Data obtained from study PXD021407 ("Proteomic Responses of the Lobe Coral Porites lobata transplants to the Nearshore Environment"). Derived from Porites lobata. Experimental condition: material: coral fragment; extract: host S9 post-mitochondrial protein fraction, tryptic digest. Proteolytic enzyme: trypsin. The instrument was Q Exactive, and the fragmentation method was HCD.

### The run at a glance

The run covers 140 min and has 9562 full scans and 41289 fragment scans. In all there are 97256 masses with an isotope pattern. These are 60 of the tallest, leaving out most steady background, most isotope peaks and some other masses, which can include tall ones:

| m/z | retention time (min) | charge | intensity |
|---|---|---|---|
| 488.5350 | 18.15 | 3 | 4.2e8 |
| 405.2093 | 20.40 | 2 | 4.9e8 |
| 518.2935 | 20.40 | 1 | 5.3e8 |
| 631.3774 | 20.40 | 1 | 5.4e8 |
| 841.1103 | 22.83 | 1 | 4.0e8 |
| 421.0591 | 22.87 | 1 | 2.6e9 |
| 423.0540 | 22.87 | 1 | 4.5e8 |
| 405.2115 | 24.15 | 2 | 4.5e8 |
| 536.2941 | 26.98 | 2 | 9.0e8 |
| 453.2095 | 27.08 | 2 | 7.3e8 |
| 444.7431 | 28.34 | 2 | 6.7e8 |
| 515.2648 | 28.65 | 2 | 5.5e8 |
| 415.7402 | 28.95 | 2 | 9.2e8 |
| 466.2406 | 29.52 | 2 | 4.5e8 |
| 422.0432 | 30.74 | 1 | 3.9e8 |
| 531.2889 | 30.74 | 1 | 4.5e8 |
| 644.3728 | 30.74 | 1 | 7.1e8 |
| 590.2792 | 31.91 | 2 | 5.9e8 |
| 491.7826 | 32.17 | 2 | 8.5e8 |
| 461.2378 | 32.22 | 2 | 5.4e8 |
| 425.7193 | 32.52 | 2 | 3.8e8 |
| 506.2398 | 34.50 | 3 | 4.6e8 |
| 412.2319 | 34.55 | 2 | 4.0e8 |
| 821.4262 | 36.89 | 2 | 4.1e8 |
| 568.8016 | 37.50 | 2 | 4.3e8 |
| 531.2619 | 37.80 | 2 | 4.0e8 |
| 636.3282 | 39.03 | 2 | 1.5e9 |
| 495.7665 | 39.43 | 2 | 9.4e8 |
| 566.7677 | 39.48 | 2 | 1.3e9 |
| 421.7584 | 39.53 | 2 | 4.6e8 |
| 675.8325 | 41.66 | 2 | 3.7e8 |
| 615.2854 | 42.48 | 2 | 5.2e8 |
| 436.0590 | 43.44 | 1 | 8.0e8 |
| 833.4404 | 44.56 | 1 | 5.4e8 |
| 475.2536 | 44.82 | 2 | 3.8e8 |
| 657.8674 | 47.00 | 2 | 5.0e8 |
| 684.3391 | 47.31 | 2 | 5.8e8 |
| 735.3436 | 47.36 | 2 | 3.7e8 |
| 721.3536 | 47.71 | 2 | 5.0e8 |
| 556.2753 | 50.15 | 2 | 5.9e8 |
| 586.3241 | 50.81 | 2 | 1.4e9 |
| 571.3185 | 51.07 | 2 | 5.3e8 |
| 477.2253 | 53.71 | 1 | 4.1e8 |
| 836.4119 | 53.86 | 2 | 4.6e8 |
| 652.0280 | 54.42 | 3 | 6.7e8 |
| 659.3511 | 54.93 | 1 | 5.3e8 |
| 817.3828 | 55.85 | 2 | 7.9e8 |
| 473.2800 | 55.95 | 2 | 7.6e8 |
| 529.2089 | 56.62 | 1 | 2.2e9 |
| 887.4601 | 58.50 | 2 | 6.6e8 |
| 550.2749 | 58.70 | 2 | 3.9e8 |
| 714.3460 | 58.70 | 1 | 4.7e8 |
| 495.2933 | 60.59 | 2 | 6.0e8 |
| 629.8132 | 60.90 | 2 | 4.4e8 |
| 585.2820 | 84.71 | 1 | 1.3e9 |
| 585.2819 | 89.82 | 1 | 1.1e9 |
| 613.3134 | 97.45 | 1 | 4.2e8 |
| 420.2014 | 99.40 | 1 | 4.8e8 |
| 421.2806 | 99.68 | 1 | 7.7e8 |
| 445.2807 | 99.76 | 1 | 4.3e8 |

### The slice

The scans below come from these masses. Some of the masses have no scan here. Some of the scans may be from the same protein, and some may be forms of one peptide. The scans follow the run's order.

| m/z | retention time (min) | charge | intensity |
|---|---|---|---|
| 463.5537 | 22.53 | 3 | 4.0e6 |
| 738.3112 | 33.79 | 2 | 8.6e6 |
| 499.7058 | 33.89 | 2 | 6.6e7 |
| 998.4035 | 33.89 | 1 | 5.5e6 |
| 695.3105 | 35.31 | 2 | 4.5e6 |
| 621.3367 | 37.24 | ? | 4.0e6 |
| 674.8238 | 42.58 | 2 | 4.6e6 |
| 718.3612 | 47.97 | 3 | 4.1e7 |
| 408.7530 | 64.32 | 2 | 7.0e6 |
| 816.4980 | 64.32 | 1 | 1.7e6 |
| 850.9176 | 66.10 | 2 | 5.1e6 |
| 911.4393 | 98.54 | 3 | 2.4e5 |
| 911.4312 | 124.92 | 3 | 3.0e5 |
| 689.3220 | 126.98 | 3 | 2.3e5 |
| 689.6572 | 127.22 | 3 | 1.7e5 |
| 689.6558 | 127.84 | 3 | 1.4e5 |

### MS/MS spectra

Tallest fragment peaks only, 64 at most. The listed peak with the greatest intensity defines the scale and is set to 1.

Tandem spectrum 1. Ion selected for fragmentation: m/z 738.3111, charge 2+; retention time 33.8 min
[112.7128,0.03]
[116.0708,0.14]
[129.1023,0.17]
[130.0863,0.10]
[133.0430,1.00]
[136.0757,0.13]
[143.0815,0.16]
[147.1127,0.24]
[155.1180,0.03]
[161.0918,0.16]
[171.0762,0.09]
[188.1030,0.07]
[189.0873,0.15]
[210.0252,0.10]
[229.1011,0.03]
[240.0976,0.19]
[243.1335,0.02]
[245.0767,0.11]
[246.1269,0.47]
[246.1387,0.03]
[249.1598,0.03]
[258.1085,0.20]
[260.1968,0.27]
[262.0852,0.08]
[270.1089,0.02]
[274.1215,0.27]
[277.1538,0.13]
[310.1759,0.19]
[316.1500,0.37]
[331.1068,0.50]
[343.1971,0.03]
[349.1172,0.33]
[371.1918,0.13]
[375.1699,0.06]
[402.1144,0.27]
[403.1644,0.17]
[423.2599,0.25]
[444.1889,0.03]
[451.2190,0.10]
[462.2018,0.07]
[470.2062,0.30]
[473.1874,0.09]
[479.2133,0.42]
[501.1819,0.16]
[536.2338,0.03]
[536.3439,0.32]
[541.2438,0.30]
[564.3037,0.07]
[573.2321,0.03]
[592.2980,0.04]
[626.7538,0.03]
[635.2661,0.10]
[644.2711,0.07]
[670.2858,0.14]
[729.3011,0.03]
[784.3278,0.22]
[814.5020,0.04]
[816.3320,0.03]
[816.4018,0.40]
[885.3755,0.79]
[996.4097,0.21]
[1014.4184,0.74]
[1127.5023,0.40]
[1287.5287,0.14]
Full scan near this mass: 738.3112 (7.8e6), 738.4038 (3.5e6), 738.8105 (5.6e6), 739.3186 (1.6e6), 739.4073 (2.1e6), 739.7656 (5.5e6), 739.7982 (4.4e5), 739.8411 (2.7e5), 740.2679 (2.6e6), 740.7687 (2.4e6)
Peptide: STC(+57.02)LETNEAC(+57.02)YK [high, 99%]
Fragment annotation:
m/z 129.1023: y1-H2O
m/z 130.0863: y1-NH3
m/z 133.0430: imm C(cam)
m/z 136.0757: imm Y
m/z 147.1127: y1
m/z 161.0918: a2
m/z 171.0762: b2-H2O
m/z 189.0873: b2
m/z 243.1335: int(LE)
m/z 246.1269: int(C(+57.02)L-CO)
m/z 262.0852: int(TC(+57.02))
m/z 274.1215: int(C(+57.02)L)
m/z 310.1759: y2
m/z 331.1068: b3-H2O
m/z 349.1172: b3
m/z 375.1699: int(TC(+57.02)L)
m/z 403.1644: int(C(+57.02)LE)
m/z 444.1889: b4-H2O
m/z 462.2018: b4
m/z 470.2062: y3
m/z 541.2438: y4
m/z 573.2321: b5-H2O
m/z 635.2661: y10-H2O++
m/z 644.2711: y10++
m/z 670.2858: y5
m/z 729.3011: parent-H2O++
m/z 784.3278: y6
m/z 885.3755: y7
m/z 996.4097: y8-H2O
m/z 1014.4184: y8
m/z 1127.5023: y9
m/z 1287.5287: y10

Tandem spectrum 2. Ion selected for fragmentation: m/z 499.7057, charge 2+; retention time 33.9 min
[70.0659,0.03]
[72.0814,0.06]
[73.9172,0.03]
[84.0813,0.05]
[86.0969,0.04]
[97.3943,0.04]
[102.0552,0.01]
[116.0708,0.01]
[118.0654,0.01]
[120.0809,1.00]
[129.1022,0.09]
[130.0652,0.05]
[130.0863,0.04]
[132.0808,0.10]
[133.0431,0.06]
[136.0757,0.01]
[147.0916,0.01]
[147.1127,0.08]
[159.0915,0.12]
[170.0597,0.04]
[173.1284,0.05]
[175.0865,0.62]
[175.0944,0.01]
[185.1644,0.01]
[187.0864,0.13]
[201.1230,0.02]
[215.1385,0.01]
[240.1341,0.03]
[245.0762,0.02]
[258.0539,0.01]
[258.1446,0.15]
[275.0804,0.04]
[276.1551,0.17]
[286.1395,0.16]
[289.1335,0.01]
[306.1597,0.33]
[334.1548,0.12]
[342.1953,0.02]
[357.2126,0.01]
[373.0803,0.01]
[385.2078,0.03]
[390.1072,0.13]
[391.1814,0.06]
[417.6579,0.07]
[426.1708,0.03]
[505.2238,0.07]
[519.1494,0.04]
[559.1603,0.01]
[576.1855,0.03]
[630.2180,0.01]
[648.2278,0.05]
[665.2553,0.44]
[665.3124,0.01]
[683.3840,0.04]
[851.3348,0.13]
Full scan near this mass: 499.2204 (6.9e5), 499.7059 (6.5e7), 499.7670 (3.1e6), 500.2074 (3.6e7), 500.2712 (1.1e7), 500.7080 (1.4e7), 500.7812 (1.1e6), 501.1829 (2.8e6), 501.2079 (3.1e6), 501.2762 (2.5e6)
Peptide: FWC(+57.02)NDEK [high, 99%]
Fragment annotation:
m/z 84.0813: imm K-NH3
m/z 102.0552: imm E
m/z 120.0809: imm F
m/z 129.1022: y1-H2O
m/z 130.0863: y1-NH3
m/z 133.0431: imm C(cam)
m/z 147.1127: y1
m/z 159.0915: imm W
m/z 245.0762: int(DE)
m/z 258.1446: y2-H2O
m/z 275.0804: int(C(+57.02)N)
m/z 276.1551: y2
m/z 306.1597: a2
m/z 334.1548: b2
m/z 390.1072: int(C(+57.02)ND)
m/z 391.1814: y3
m/z 417.6579: y6-NH3++
m/z 426.1708: y6++
m/z 505.2238: y4
m/z 519.1494: int(C(+57.02)NDE)
m/z 576.1855: int(WC(+57.02)ND)
m/z 648.2278: y5-NH3
m/z 665.2553: y5
m/z 851.3348: y6

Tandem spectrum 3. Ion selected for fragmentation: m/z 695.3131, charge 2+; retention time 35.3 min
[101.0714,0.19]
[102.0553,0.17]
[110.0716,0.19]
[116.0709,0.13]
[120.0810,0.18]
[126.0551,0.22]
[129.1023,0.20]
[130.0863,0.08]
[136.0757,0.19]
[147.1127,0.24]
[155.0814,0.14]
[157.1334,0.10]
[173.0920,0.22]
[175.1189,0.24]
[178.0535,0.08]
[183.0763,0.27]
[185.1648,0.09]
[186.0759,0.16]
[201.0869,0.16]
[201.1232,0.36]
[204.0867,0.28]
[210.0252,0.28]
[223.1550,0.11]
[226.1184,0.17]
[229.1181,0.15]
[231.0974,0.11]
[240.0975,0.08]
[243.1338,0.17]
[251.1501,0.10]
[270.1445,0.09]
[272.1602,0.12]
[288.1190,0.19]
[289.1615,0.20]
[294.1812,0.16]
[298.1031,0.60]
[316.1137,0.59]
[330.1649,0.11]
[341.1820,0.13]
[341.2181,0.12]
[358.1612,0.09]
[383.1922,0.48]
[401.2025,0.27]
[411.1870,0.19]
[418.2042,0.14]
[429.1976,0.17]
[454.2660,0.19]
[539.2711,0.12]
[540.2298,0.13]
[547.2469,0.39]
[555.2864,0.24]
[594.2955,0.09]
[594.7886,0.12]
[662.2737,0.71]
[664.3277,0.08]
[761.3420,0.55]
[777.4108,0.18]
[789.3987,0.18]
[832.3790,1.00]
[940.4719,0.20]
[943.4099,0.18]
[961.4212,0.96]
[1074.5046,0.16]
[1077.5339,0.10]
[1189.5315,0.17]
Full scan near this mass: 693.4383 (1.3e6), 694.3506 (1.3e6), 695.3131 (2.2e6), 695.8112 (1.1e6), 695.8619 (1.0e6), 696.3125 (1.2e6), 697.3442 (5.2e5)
Peptide: EADIEAVDEENR [high, 99%]
Fragment annotation:
m/z 102.0553: a1
m/z 173.0920: a2
m/z 175.1189: y1
m/z 183.0763: b2-H2O
m/z 201.0869: b2
m/z 201.1232: int(DI-CO)
m/z 229.1181: int(DI)
m/z 243.1338: int(IE)
m/z 288.1190: a3
m/z 289.1615: y2
m/z 298.1031: b3-H2O
m/z 316.1137: b3
m/z 358.1612: int(DIE)
m/z 401.2025: a4
m/z 411.1870: b4-H2O
m/z 418.2042: y3
m/z 429.1976: b4
m/z 540.2298: b5-H2O
m/z 547.2469: y4
m/z 662.2737: y5
m/z 761.3420: y6
m/z 832.3790: y7
m/z 943.4099: y8-H2O
m/z 961.4212: y8
m/z 1074.5046: y9
m/z 1189.5315: y10

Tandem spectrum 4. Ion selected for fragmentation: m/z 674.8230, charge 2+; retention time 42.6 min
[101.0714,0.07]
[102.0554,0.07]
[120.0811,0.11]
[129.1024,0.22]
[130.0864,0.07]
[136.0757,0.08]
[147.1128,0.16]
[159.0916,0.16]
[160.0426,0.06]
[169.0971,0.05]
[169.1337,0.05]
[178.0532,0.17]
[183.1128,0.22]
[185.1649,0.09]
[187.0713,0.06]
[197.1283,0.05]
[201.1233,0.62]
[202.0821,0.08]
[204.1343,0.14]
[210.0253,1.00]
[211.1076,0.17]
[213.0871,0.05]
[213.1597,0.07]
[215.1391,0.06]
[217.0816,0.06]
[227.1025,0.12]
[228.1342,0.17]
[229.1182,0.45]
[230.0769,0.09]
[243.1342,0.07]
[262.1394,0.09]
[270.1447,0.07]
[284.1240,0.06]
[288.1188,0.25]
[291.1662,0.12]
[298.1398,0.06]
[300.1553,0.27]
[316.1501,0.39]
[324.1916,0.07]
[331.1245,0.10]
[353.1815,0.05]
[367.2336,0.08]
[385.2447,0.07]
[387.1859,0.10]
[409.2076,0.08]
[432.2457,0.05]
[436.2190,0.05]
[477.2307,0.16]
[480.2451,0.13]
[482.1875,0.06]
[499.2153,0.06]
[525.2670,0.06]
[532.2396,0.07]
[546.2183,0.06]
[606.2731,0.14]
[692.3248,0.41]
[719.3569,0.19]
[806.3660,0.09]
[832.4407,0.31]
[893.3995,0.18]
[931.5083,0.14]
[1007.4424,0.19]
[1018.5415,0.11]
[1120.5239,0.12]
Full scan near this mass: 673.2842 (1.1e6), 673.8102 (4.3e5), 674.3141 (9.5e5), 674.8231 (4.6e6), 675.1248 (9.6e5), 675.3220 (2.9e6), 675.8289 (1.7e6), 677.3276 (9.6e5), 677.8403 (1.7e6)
Peptide: EVLNSNPDAFDK [high, 99%]
Fragment annotation:
m/z 102.0554: a1
m/z 120.0811: imm F
m/z 129.1024: y1-H2O
m/z 130.0864: y1-NH3
m/z 147.1128: y1
m/z 201.1233: a2
m/z 211.1076: b2-H2O
m/z 229.1182: b2
m/z 262.1394: y2
m/z 284.1240: int(PDA)
m/z 324.1916: b3-H2O
m/z 409.2076: y3
m/z 480.2451: y4
m/z 525.2670: b5-H2O
m/z 546.2183: int(PDAFD)
m/z 692.3248: y6
m/z 806.3660: y7
m/z 893.3995: y8
m/z 1007.4424: y9
m/z 1120.5239: y10

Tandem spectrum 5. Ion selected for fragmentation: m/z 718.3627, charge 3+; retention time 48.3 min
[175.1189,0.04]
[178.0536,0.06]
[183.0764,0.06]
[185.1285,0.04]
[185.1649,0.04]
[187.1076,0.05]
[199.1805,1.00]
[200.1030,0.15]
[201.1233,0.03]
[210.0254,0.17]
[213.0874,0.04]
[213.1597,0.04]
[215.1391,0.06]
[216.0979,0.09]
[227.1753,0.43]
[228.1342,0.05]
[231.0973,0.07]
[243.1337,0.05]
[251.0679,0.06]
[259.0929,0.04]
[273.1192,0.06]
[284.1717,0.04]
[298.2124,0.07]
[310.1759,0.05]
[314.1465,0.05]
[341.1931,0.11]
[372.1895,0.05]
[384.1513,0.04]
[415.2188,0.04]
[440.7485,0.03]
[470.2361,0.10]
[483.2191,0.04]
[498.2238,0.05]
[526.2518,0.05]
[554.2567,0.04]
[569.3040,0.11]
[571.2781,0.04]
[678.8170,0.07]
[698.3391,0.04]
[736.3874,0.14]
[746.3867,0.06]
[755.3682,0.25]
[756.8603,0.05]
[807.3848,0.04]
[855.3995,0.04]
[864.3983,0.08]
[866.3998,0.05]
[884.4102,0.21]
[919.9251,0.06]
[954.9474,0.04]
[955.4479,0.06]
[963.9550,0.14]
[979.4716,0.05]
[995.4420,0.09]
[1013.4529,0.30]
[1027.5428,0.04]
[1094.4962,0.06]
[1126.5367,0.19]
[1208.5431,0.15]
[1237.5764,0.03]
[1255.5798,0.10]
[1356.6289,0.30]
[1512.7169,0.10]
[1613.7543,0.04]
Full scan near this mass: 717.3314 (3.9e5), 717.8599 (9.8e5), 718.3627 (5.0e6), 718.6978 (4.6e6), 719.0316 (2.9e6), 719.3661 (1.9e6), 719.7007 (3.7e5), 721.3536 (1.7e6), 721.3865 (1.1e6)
Peptide: IIAQNTGVTEIEEGEVEGHK [high, 99%]
Fragment annotation:
m/z 185.1285: int(IA)
m/z 199.1805: a2
m/z 200.1030: int(AQ)
m/z 201.1233: int(VT)
m/z 213.0874: int(TE-H2O)
m/z 215.1391: int(EI-CO)
m/z 216.0979: int(NT)
m/z 227.1753: b2
m/z 231.0973: int(TE)
m/z 243.1337: int(EI)
m/z 259.0929: int(EE)
m/z 273.1192: int(NTG)
m/z 284.1717: y2
m/z 298.2124: b3
m/z 314.1465: int(AQN)
m/z 341.1931: y3
m/z 372.1895: int(NTGV)
m/z 470.2361: y4
m/z 498.2238: y9-H2O++
m/z 569.3040: y5
m/z 678.8170: y12++
m/z 755.3682: y7
m/z 756.8603: y14++
m/z 807.3848: y15++
m/z 855.3995: y16-H2O++
m/z 866.3998: y8-H2O
m/z 884.4102: y8
m/z 919.9251: y17-NH3++
m/z 954.9474: y18-H2O++
m/z 955.4479: y18-NH3++
m/z 963.9550: y18++
m/z 995.4420: y9-H2O
m/z 1013.4529: y9
m/z 1027.5428: b10
m/z 1126.5367: y10
m/z 1237.5764: y11-H2O
m/z 1255.5798: y11
m/z 1356.6289: y12
m/z 1512.7169: y14
m/z 1613.7543: y15

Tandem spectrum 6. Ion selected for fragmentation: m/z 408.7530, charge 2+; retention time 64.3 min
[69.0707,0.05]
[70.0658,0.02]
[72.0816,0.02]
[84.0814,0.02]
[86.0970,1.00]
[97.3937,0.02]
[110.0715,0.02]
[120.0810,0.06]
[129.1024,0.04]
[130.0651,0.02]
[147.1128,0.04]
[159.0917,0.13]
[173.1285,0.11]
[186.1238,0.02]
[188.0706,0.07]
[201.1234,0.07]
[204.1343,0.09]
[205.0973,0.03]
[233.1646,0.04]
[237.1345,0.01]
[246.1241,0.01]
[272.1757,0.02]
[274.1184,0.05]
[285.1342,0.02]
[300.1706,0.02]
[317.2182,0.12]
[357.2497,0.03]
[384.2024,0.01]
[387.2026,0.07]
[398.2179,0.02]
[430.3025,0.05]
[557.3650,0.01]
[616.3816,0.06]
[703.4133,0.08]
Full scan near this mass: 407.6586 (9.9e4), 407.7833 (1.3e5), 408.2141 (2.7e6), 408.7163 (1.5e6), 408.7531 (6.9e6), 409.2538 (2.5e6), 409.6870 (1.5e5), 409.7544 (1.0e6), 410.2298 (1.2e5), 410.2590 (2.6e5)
Peptide: ISWLLGK [high, 99%]
Fragment annotation:
m/z 84.0814: imm K-NH3
m/z 86.0970: imm L/I
m/z 129.1024: y1-H2O
m/z 147.1128: y1
m/z 159.0917: imm W
m/z 173.1285: a2
m/z 186.1238: y2-H2O
m/z 201.1234: b2
m/z 204.1343: y2
m/z 246.1241: int(SW-CO)
m/z 272.1757: int(WL-CO)
m/z 274.1184: int(SW)
m/z 300.1706: int(WL)
m/z 317.2182: y3
m/z 387.2026: b3
m/z 430.3025: y4
m/z 616.3816: y5
m/z 703.4133: y6

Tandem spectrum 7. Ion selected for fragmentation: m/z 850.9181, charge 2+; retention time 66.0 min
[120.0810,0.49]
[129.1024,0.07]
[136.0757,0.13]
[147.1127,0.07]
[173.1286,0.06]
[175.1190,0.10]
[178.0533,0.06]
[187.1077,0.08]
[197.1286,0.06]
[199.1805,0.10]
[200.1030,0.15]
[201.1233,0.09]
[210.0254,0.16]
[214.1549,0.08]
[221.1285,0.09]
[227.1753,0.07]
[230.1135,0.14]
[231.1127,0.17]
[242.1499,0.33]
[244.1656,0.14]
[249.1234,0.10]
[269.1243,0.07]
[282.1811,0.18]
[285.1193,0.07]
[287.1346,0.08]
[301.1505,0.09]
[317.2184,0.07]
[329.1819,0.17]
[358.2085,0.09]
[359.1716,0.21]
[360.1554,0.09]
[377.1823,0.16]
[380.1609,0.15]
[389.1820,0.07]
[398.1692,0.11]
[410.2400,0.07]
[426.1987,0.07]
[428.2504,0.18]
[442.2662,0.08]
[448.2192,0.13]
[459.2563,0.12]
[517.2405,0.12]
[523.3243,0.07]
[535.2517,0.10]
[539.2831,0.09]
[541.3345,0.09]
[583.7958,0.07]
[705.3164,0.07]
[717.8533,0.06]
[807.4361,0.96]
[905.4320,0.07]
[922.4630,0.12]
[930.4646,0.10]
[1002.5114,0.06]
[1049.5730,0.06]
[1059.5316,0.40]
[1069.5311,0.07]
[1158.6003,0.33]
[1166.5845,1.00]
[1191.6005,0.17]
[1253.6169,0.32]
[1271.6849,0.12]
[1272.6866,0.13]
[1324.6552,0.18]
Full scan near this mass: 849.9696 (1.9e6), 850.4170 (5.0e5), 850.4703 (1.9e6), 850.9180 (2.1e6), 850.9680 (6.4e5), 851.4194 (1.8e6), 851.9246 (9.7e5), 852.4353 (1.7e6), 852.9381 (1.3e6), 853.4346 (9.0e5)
Peptide: FTQASPFDPTTSVFR [high, 99%]
Fragment annotation:
m/z 120.0810: imm F
m/z 175.1190: y1
m/z 200.1030: int(QA)
m/z 221.1285: a2
m/z 230.1135: int(TQ)
m/z 231.1127: b2-H2O
m/z 249.1234: b2
m/z 269.1243: int(QAS-H2O)
m/z 287.1346: int(QAS)
m/z 301.1505: int(TQA)
m/z 359.1716: b3-H2O
m/z 360.1554: b3-NH3
m/z 377.1823: b3
m/z 448.2192: b4
m/z 517.2405: b5-H2O
m/z 535.2517: b5
m/z 583.7958: y10++
m/z 717.8533: y13-H2O++
m/z 807.4361: y7
m/z 905.4320: y8-NH3
m/z 922.4630: y8
m/z 1069.5311: y9
m/z 1166.5845: y10
m/z 1253.6169: y11
m/z 1324.6552: y12
Probably mixed in: VSIQIVGDDLTVTNPK [z=2] - y1 147.1127, b2 187.1077, y2 244.1656, y3 358.2085, b4 428.2504, y4 459.2563, b5 541.3345, y9 1002.5114, y10 1059.5316, y11 1158.6003, y12 1271.6849

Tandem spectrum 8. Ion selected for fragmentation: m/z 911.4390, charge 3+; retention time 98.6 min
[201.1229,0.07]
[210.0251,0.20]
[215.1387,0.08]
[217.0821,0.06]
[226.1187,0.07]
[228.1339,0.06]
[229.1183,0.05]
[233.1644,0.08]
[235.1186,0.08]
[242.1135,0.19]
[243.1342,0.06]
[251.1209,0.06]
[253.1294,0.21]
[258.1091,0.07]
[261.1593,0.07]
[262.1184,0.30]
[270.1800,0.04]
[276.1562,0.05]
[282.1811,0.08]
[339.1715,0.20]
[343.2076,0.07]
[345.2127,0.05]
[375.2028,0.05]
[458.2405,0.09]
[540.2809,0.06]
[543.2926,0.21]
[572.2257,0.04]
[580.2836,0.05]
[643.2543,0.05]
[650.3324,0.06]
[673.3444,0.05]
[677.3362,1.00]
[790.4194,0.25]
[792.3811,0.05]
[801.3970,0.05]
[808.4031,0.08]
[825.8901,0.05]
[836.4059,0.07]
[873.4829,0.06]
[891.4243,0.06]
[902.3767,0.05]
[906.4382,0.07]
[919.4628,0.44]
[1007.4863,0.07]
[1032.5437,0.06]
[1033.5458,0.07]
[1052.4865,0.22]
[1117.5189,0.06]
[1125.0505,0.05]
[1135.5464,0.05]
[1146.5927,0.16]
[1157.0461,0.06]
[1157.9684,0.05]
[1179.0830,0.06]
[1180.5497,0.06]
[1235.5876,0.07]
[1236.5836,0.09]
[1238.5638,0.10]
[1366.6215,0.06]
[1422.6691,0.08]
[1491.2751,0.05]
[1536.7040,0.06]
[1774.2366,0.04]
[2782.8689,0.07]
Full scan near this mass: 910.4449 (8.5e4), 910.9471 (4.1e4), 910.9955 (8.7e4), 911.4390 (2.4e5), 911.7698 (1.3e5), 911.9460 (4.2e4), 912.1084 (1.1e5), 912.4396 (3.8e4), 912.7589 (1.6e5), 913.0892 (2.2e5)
Peptide: FNITLSADESGASEYNIELPQYNR isolated at M+1 [fairly high, 90%]
Fragment annotation:
m/z 201.1229: int(LS)
m/z 215.1387: int(IT)
m/z 217.0821: int(ES)
m/z 226.1187: int(PQ)
m/z 228.1339: int(NI)
m/z 243.1342: int(IE)
m/z 262.1184: b2
m/z 339.1715: y5++
m/z 375.2028: b3
m/z 458.2405: b4-H2O
m/z 580.2836: y4
m/z 677.3362: y5
m/z 790.4194: y6
m/z 919.4628: y7
m/z 1032.5437: y8
m/z 1033.5458: y8 13C
m/z 1117.5189: b11-H2O
m/z 1146.5927: y9
m/z 1235.5876: y22++

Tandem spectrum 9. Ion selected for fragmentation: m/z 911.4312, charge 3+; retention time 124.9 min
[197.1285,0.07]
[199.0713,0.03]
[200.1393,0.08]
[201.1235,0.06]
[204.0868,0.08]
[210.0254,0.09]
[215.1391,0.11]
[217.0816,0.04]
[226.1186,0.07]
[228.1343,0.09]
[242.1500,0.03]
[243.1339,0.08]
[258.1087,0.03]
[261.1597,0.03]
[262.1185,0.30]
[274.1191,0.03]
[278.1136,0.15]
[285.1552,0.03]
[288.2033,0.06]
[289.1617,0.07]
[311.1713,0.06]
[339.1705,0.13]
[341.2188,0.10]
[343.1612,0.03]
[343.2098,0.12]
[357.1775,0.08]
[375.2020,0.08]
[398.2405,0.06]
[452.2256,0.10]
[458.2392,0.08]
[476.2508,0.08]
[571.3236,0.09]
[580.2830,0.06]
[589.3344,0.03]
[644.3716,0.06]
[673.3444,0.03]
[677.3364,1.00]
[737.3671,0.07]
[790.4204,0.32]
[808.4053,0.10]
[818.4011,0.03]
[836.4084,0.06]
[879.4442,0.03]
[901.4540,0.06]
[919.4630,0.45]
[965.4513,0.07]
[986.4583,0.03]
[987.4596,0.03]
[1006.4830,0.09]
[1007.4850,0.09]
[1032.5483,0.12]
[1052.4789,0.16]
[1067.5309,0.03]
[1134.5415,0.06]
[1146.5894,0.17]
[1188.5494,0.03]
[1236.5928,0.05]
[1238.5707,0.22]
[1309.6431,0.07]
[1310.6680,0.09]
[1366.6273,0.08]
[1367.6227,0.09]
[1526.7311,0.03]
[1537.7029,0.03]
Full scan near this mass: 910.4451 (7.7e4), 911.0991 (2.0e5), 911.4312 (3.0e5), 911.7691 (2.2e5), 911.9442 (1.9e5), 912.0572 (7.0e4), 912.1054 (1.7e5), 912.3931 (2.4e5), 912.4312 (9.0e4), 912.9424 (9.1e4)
Peptide: FNITLSADESGASEYNIELPQYNR isolated at M+1 [high, 99%]
Fragment annotation:
m/z 197.1285: int(IT-H2O)
m/z 199.0713: int(ES-H2O)
m/z 200.1393: int(NI-CO)
m/z 201.1235: int(LS)
m/z 215.1391: int(IT)
m/z 217.0816: int(ES)
m/z 226.1186: int(PQ)
m/z 228.1343: int(NI)
m/z 243.1339: int(IE)
m/z 262.1185: b2
m/z 278.1136: int(YN)
m/z 289.1617: y2
m/z 339.1705: y5++
m/z 357.1775: int(NIE)
m/z 375.2020: b3
m/z 452.2256: y3
m/z 458.2392: b4-H2O
m/z 476.2508: b4
m/z 571.3236: b5-H2O
m/z 580.2830: y4
m/z 589.3344: b5
m/z 677.3364: y5
m/z 790.4204: y6
m/z 901.4540: y7-H2O
m/z 919.4630: y7
m/z 1032.5483: y8
m/z 1146.5894: y9
m/z 1188.5494: b12-H2O
m/z 1309.6431: y10

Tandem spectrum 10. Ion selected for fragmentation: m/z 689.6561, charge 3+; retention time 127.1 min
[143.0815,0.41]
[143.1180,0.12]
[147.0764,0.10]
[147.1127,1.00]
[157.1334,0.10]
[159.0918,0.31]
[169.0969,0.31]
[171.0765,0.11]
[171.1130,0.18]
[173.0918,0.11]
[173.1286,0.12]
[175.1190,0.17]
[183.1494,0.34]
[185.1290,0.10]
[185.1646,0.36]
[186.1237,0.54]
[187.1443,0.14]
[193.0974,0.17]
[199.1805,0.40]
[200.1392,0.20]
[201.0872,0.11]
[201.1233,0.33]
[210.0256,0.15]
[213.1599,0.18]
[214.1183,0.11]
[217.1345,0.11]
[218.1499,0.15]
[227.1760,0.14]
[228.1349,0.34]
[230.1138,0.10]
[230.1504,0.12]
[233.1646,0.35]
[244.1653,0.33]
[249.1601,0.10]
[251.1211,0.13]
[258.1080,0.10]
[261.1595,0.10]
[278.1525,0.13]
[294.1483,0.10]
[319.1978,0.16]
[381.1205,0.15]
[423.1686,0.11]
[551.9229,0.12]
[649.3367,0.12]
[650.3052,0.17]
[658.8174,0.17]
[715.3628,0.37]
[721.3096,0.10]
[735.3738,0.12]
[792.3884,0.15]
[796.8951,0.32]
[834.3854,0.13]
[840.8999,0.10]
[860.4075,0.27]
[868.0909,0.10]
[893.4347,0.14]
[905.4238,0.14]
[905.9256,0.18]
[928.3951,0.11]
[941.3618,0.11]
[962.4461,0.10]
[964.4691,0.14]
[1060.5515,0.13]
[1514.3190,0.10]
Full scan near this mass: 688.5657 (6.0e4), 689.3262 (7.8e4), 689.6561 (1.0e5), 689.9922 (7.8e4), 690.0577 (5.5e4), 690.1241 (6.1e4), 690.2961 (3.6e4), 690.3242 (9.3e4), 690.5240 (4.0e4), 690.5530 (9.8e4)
Peptide: AANGC(+57.02)YIQGHQNGSFAATAK isolated at M+1 [fairly high, 85%]; alternatively another sequence or form [very low, 15%]
Fragment annotation:
m/z 143.0815: b2
m/z 147.1127: y1
m/z 200.1392: y2-H2O
m/z 201.1233: y2-NH3
m/z 218.1499: y2
m/z 319.1978: y3
m/z 381.1205: int(GC(+57.02)Y)
m/z 650.3052: y13-NH3++
m/z 658.8174: y13++
m/z 715.3628: y14++
m/z 735.3738: y8-NH3
m/z 796.8951: y15++
m/z 905.4238: y17++
m/z 905.9256: y17++ 13C
m/z 962.4461: y18++

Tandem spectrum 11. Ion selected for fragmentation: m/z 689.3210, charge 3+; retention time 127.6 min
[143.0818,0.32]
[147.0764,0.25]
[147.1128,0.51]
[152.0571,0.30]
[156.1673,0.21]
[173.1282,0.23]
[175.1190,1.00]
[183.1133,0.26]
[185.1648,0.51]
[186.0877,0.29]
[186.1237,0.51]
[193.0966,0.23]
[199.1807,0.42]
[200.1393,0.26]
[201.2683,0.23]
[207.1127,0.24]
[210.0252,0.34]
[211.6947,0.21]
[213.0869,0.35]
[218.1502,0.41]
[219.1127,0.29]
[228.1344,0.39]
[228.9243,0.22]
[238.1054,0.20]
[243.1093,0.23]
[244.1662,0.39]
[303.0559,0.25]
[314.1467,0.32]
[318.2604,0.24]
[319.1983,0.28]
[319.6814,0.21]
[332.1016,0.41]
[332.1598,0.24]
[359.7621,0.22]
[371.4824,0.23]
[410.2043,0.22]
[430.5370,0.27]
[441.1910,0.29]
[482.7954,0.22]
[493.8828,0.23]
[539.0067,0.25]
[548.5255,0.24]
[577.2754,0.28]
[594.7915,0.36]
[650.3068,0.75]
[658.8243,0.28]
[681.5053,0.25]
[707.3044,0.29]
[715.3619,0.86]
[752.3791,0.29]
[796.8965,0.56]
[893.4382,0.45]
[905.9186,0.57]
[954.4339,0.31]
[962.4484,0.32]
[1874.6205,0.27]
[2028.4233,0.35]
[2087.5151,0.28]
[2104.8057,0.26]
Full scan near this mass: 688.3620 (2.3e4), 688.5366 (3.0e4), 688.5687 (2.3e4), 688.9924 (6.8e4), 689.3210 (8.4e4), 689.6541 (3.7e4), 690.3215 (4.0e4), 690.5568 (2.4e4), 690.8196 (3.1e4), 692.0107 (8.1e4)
Peptide: AANGC(+57.02)YIQGHQNGSFAATAK [high, 98%]
Fragment annotation:
m/z 143.0818: b2
m/z 147.1128: y1
m/z 200.1393: y2-H2O
m/z 218.1502: y2
m/z 243.1093: int(ANG)
m/z 314.1467: b4
m/z 319.1983: y3
m/z 332.1016: int(NGC(+57.02))
m/z 594.7915: y12++
m/z 650.3068: y13-NH3++
m/z 658.8243: y13++
m/z 715.3619: y14++
m/z 796.8965: y15++
m/z 962.4484: y18++

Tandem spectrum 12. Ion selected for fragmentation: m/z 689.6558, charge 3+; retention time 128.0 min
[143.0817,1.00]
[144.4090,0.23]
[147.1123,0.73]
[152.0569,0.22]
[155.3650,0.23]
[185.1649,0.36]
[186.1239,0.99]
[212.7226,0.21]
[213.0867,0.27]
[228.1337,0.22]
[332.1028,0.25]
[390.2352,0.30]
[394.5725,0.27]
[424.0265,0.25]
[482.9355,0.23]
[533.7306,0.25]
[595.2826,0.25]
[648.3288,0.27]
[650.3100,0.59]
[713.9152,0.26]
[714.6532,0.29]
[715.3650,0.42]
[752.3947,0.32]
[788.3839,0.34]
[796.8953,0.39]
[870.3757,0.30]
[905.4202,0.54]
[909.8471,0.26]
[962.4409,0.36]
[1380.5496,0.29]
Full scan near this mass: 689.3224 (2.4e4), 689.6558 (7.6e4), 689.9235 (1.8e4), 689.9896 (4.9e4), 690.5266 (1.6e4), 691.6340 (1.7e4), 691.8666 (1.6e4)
Peptide: AANGC(+57.02)YIQGHQNGSFAATAK isolated at M+1 [fairly high, 90%]
Fragment annotation:
m/z 143.0817: b2
m/z 147.1123: y1
m/z 332.1028: int(NGC(+57.02))
m/z 390.2352: y4
m/z 650.3100: y13-NH3++
m/z 715.3650: y14++
m/z 752.3947: y8
m/z 788.3839: y15-NH3++
m/z 796.8953: y15++
m/z 905.4202: y17++
m/z 962.4409: y18++

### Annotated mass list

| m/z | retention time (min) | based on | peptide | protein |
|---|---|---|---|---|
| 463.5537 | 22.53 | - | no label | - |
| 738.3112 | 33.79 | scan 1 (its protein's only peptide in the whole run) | STC(+57.02)LETNEAC(+57.02)YK | PLAT domain-containing protein (A0ABN8RJT7) (rests on one peptide) |
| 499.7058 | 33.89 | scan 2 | FWC(+57.02)NDEK | Fascin-like domain-containing protein (A0ABN8QFW9) |
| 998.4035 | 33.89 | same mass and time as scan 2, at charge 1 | FWC(+57.02)NDEK | Fascin-like domain-containing protein (A0ABN8QFW9) |
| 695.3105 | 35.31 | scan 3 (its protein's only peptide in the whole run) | EADIEAVDEENR | Death domain-containing protein (A0ABN8PI48) (rests on one peptide) |
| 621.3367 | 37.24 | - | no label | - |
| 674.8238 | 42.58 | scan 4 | EVLNSNPDAFDK | Superoxide dismutase copper/zinc binding domain-containing protein (A0ABN8Q0B9) |
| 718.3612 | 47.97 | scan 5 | IIAQNTGVTEIEEGEVEGHK | THAP4-like heme-binding domain-containing protein (A0ABN8NH87) |
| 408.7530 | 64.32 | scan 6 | ISWLLGK | THAP4-like heme-binding domain-containing protein (A0ABN8NH87) |
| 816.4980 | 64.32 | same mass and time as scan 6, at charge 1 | ISWLLGK | THAP4-like heme-binding domain-containing protein (A0ABN8NH87) |
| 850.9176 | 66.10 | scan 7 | FTQASPFDPTTSVFR | Superoxide dismutase copper/zinc binding domain-containing protein (A0ABN8Q0B9) |
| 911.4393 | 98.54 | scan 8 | FNITLSADESGASEYNIELPQYNR isolated at M+1 | Fascin-like domain-containing protein (A0ABN8QFW9) |
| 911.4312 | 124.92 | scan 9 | FNITLSADESGASEYNIELPQYNR isolated at M+1 | Fascin-like domain-containing protein (A0ABN8QFW9) |
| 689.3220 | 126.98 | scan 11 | AANGC(+57.02)YIQGHQNGSFAATAK | Fascin-like domain-containing protein (A0ABN8QFW9) |
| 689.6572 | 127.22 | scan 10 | AANGC(+57.02)YIQGHQNGSFAATAK isolated at M+1 | Fascin-like domain-containing protein (A0ABN8QFW9) |
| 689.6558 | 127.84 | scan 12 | AANGC(+57.02)YIQGHQNGSFAATAK isolated at M+1 | Fascin-like domain-containing protein (A0ABN8QFW9) |

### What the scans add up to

- Scans 2, 8, 9, 10, 11 and 12: 3 peptides of Fascin-like domain-containing protein (PLOB_00005541, A0ABN8QFW9). These scans cover residues 435-465 and 470-489 of its 499 residues.
- Scans 4 and 7: 2 peptides of Superoxide dismutase copper/zinc binding domain-containing protein (PLOB_00048854, A0ABN8Q0B9). These scans cover residues 326-340 and 703-714 of its 754 residues.
- Scans 5 and 6: 2 peptides of THAP4-like heme-binding domain-containing protein (PLOB_00013631, A0ABN8NH87). These scans cover residues 42-48 and 113-132 of its 192 residues.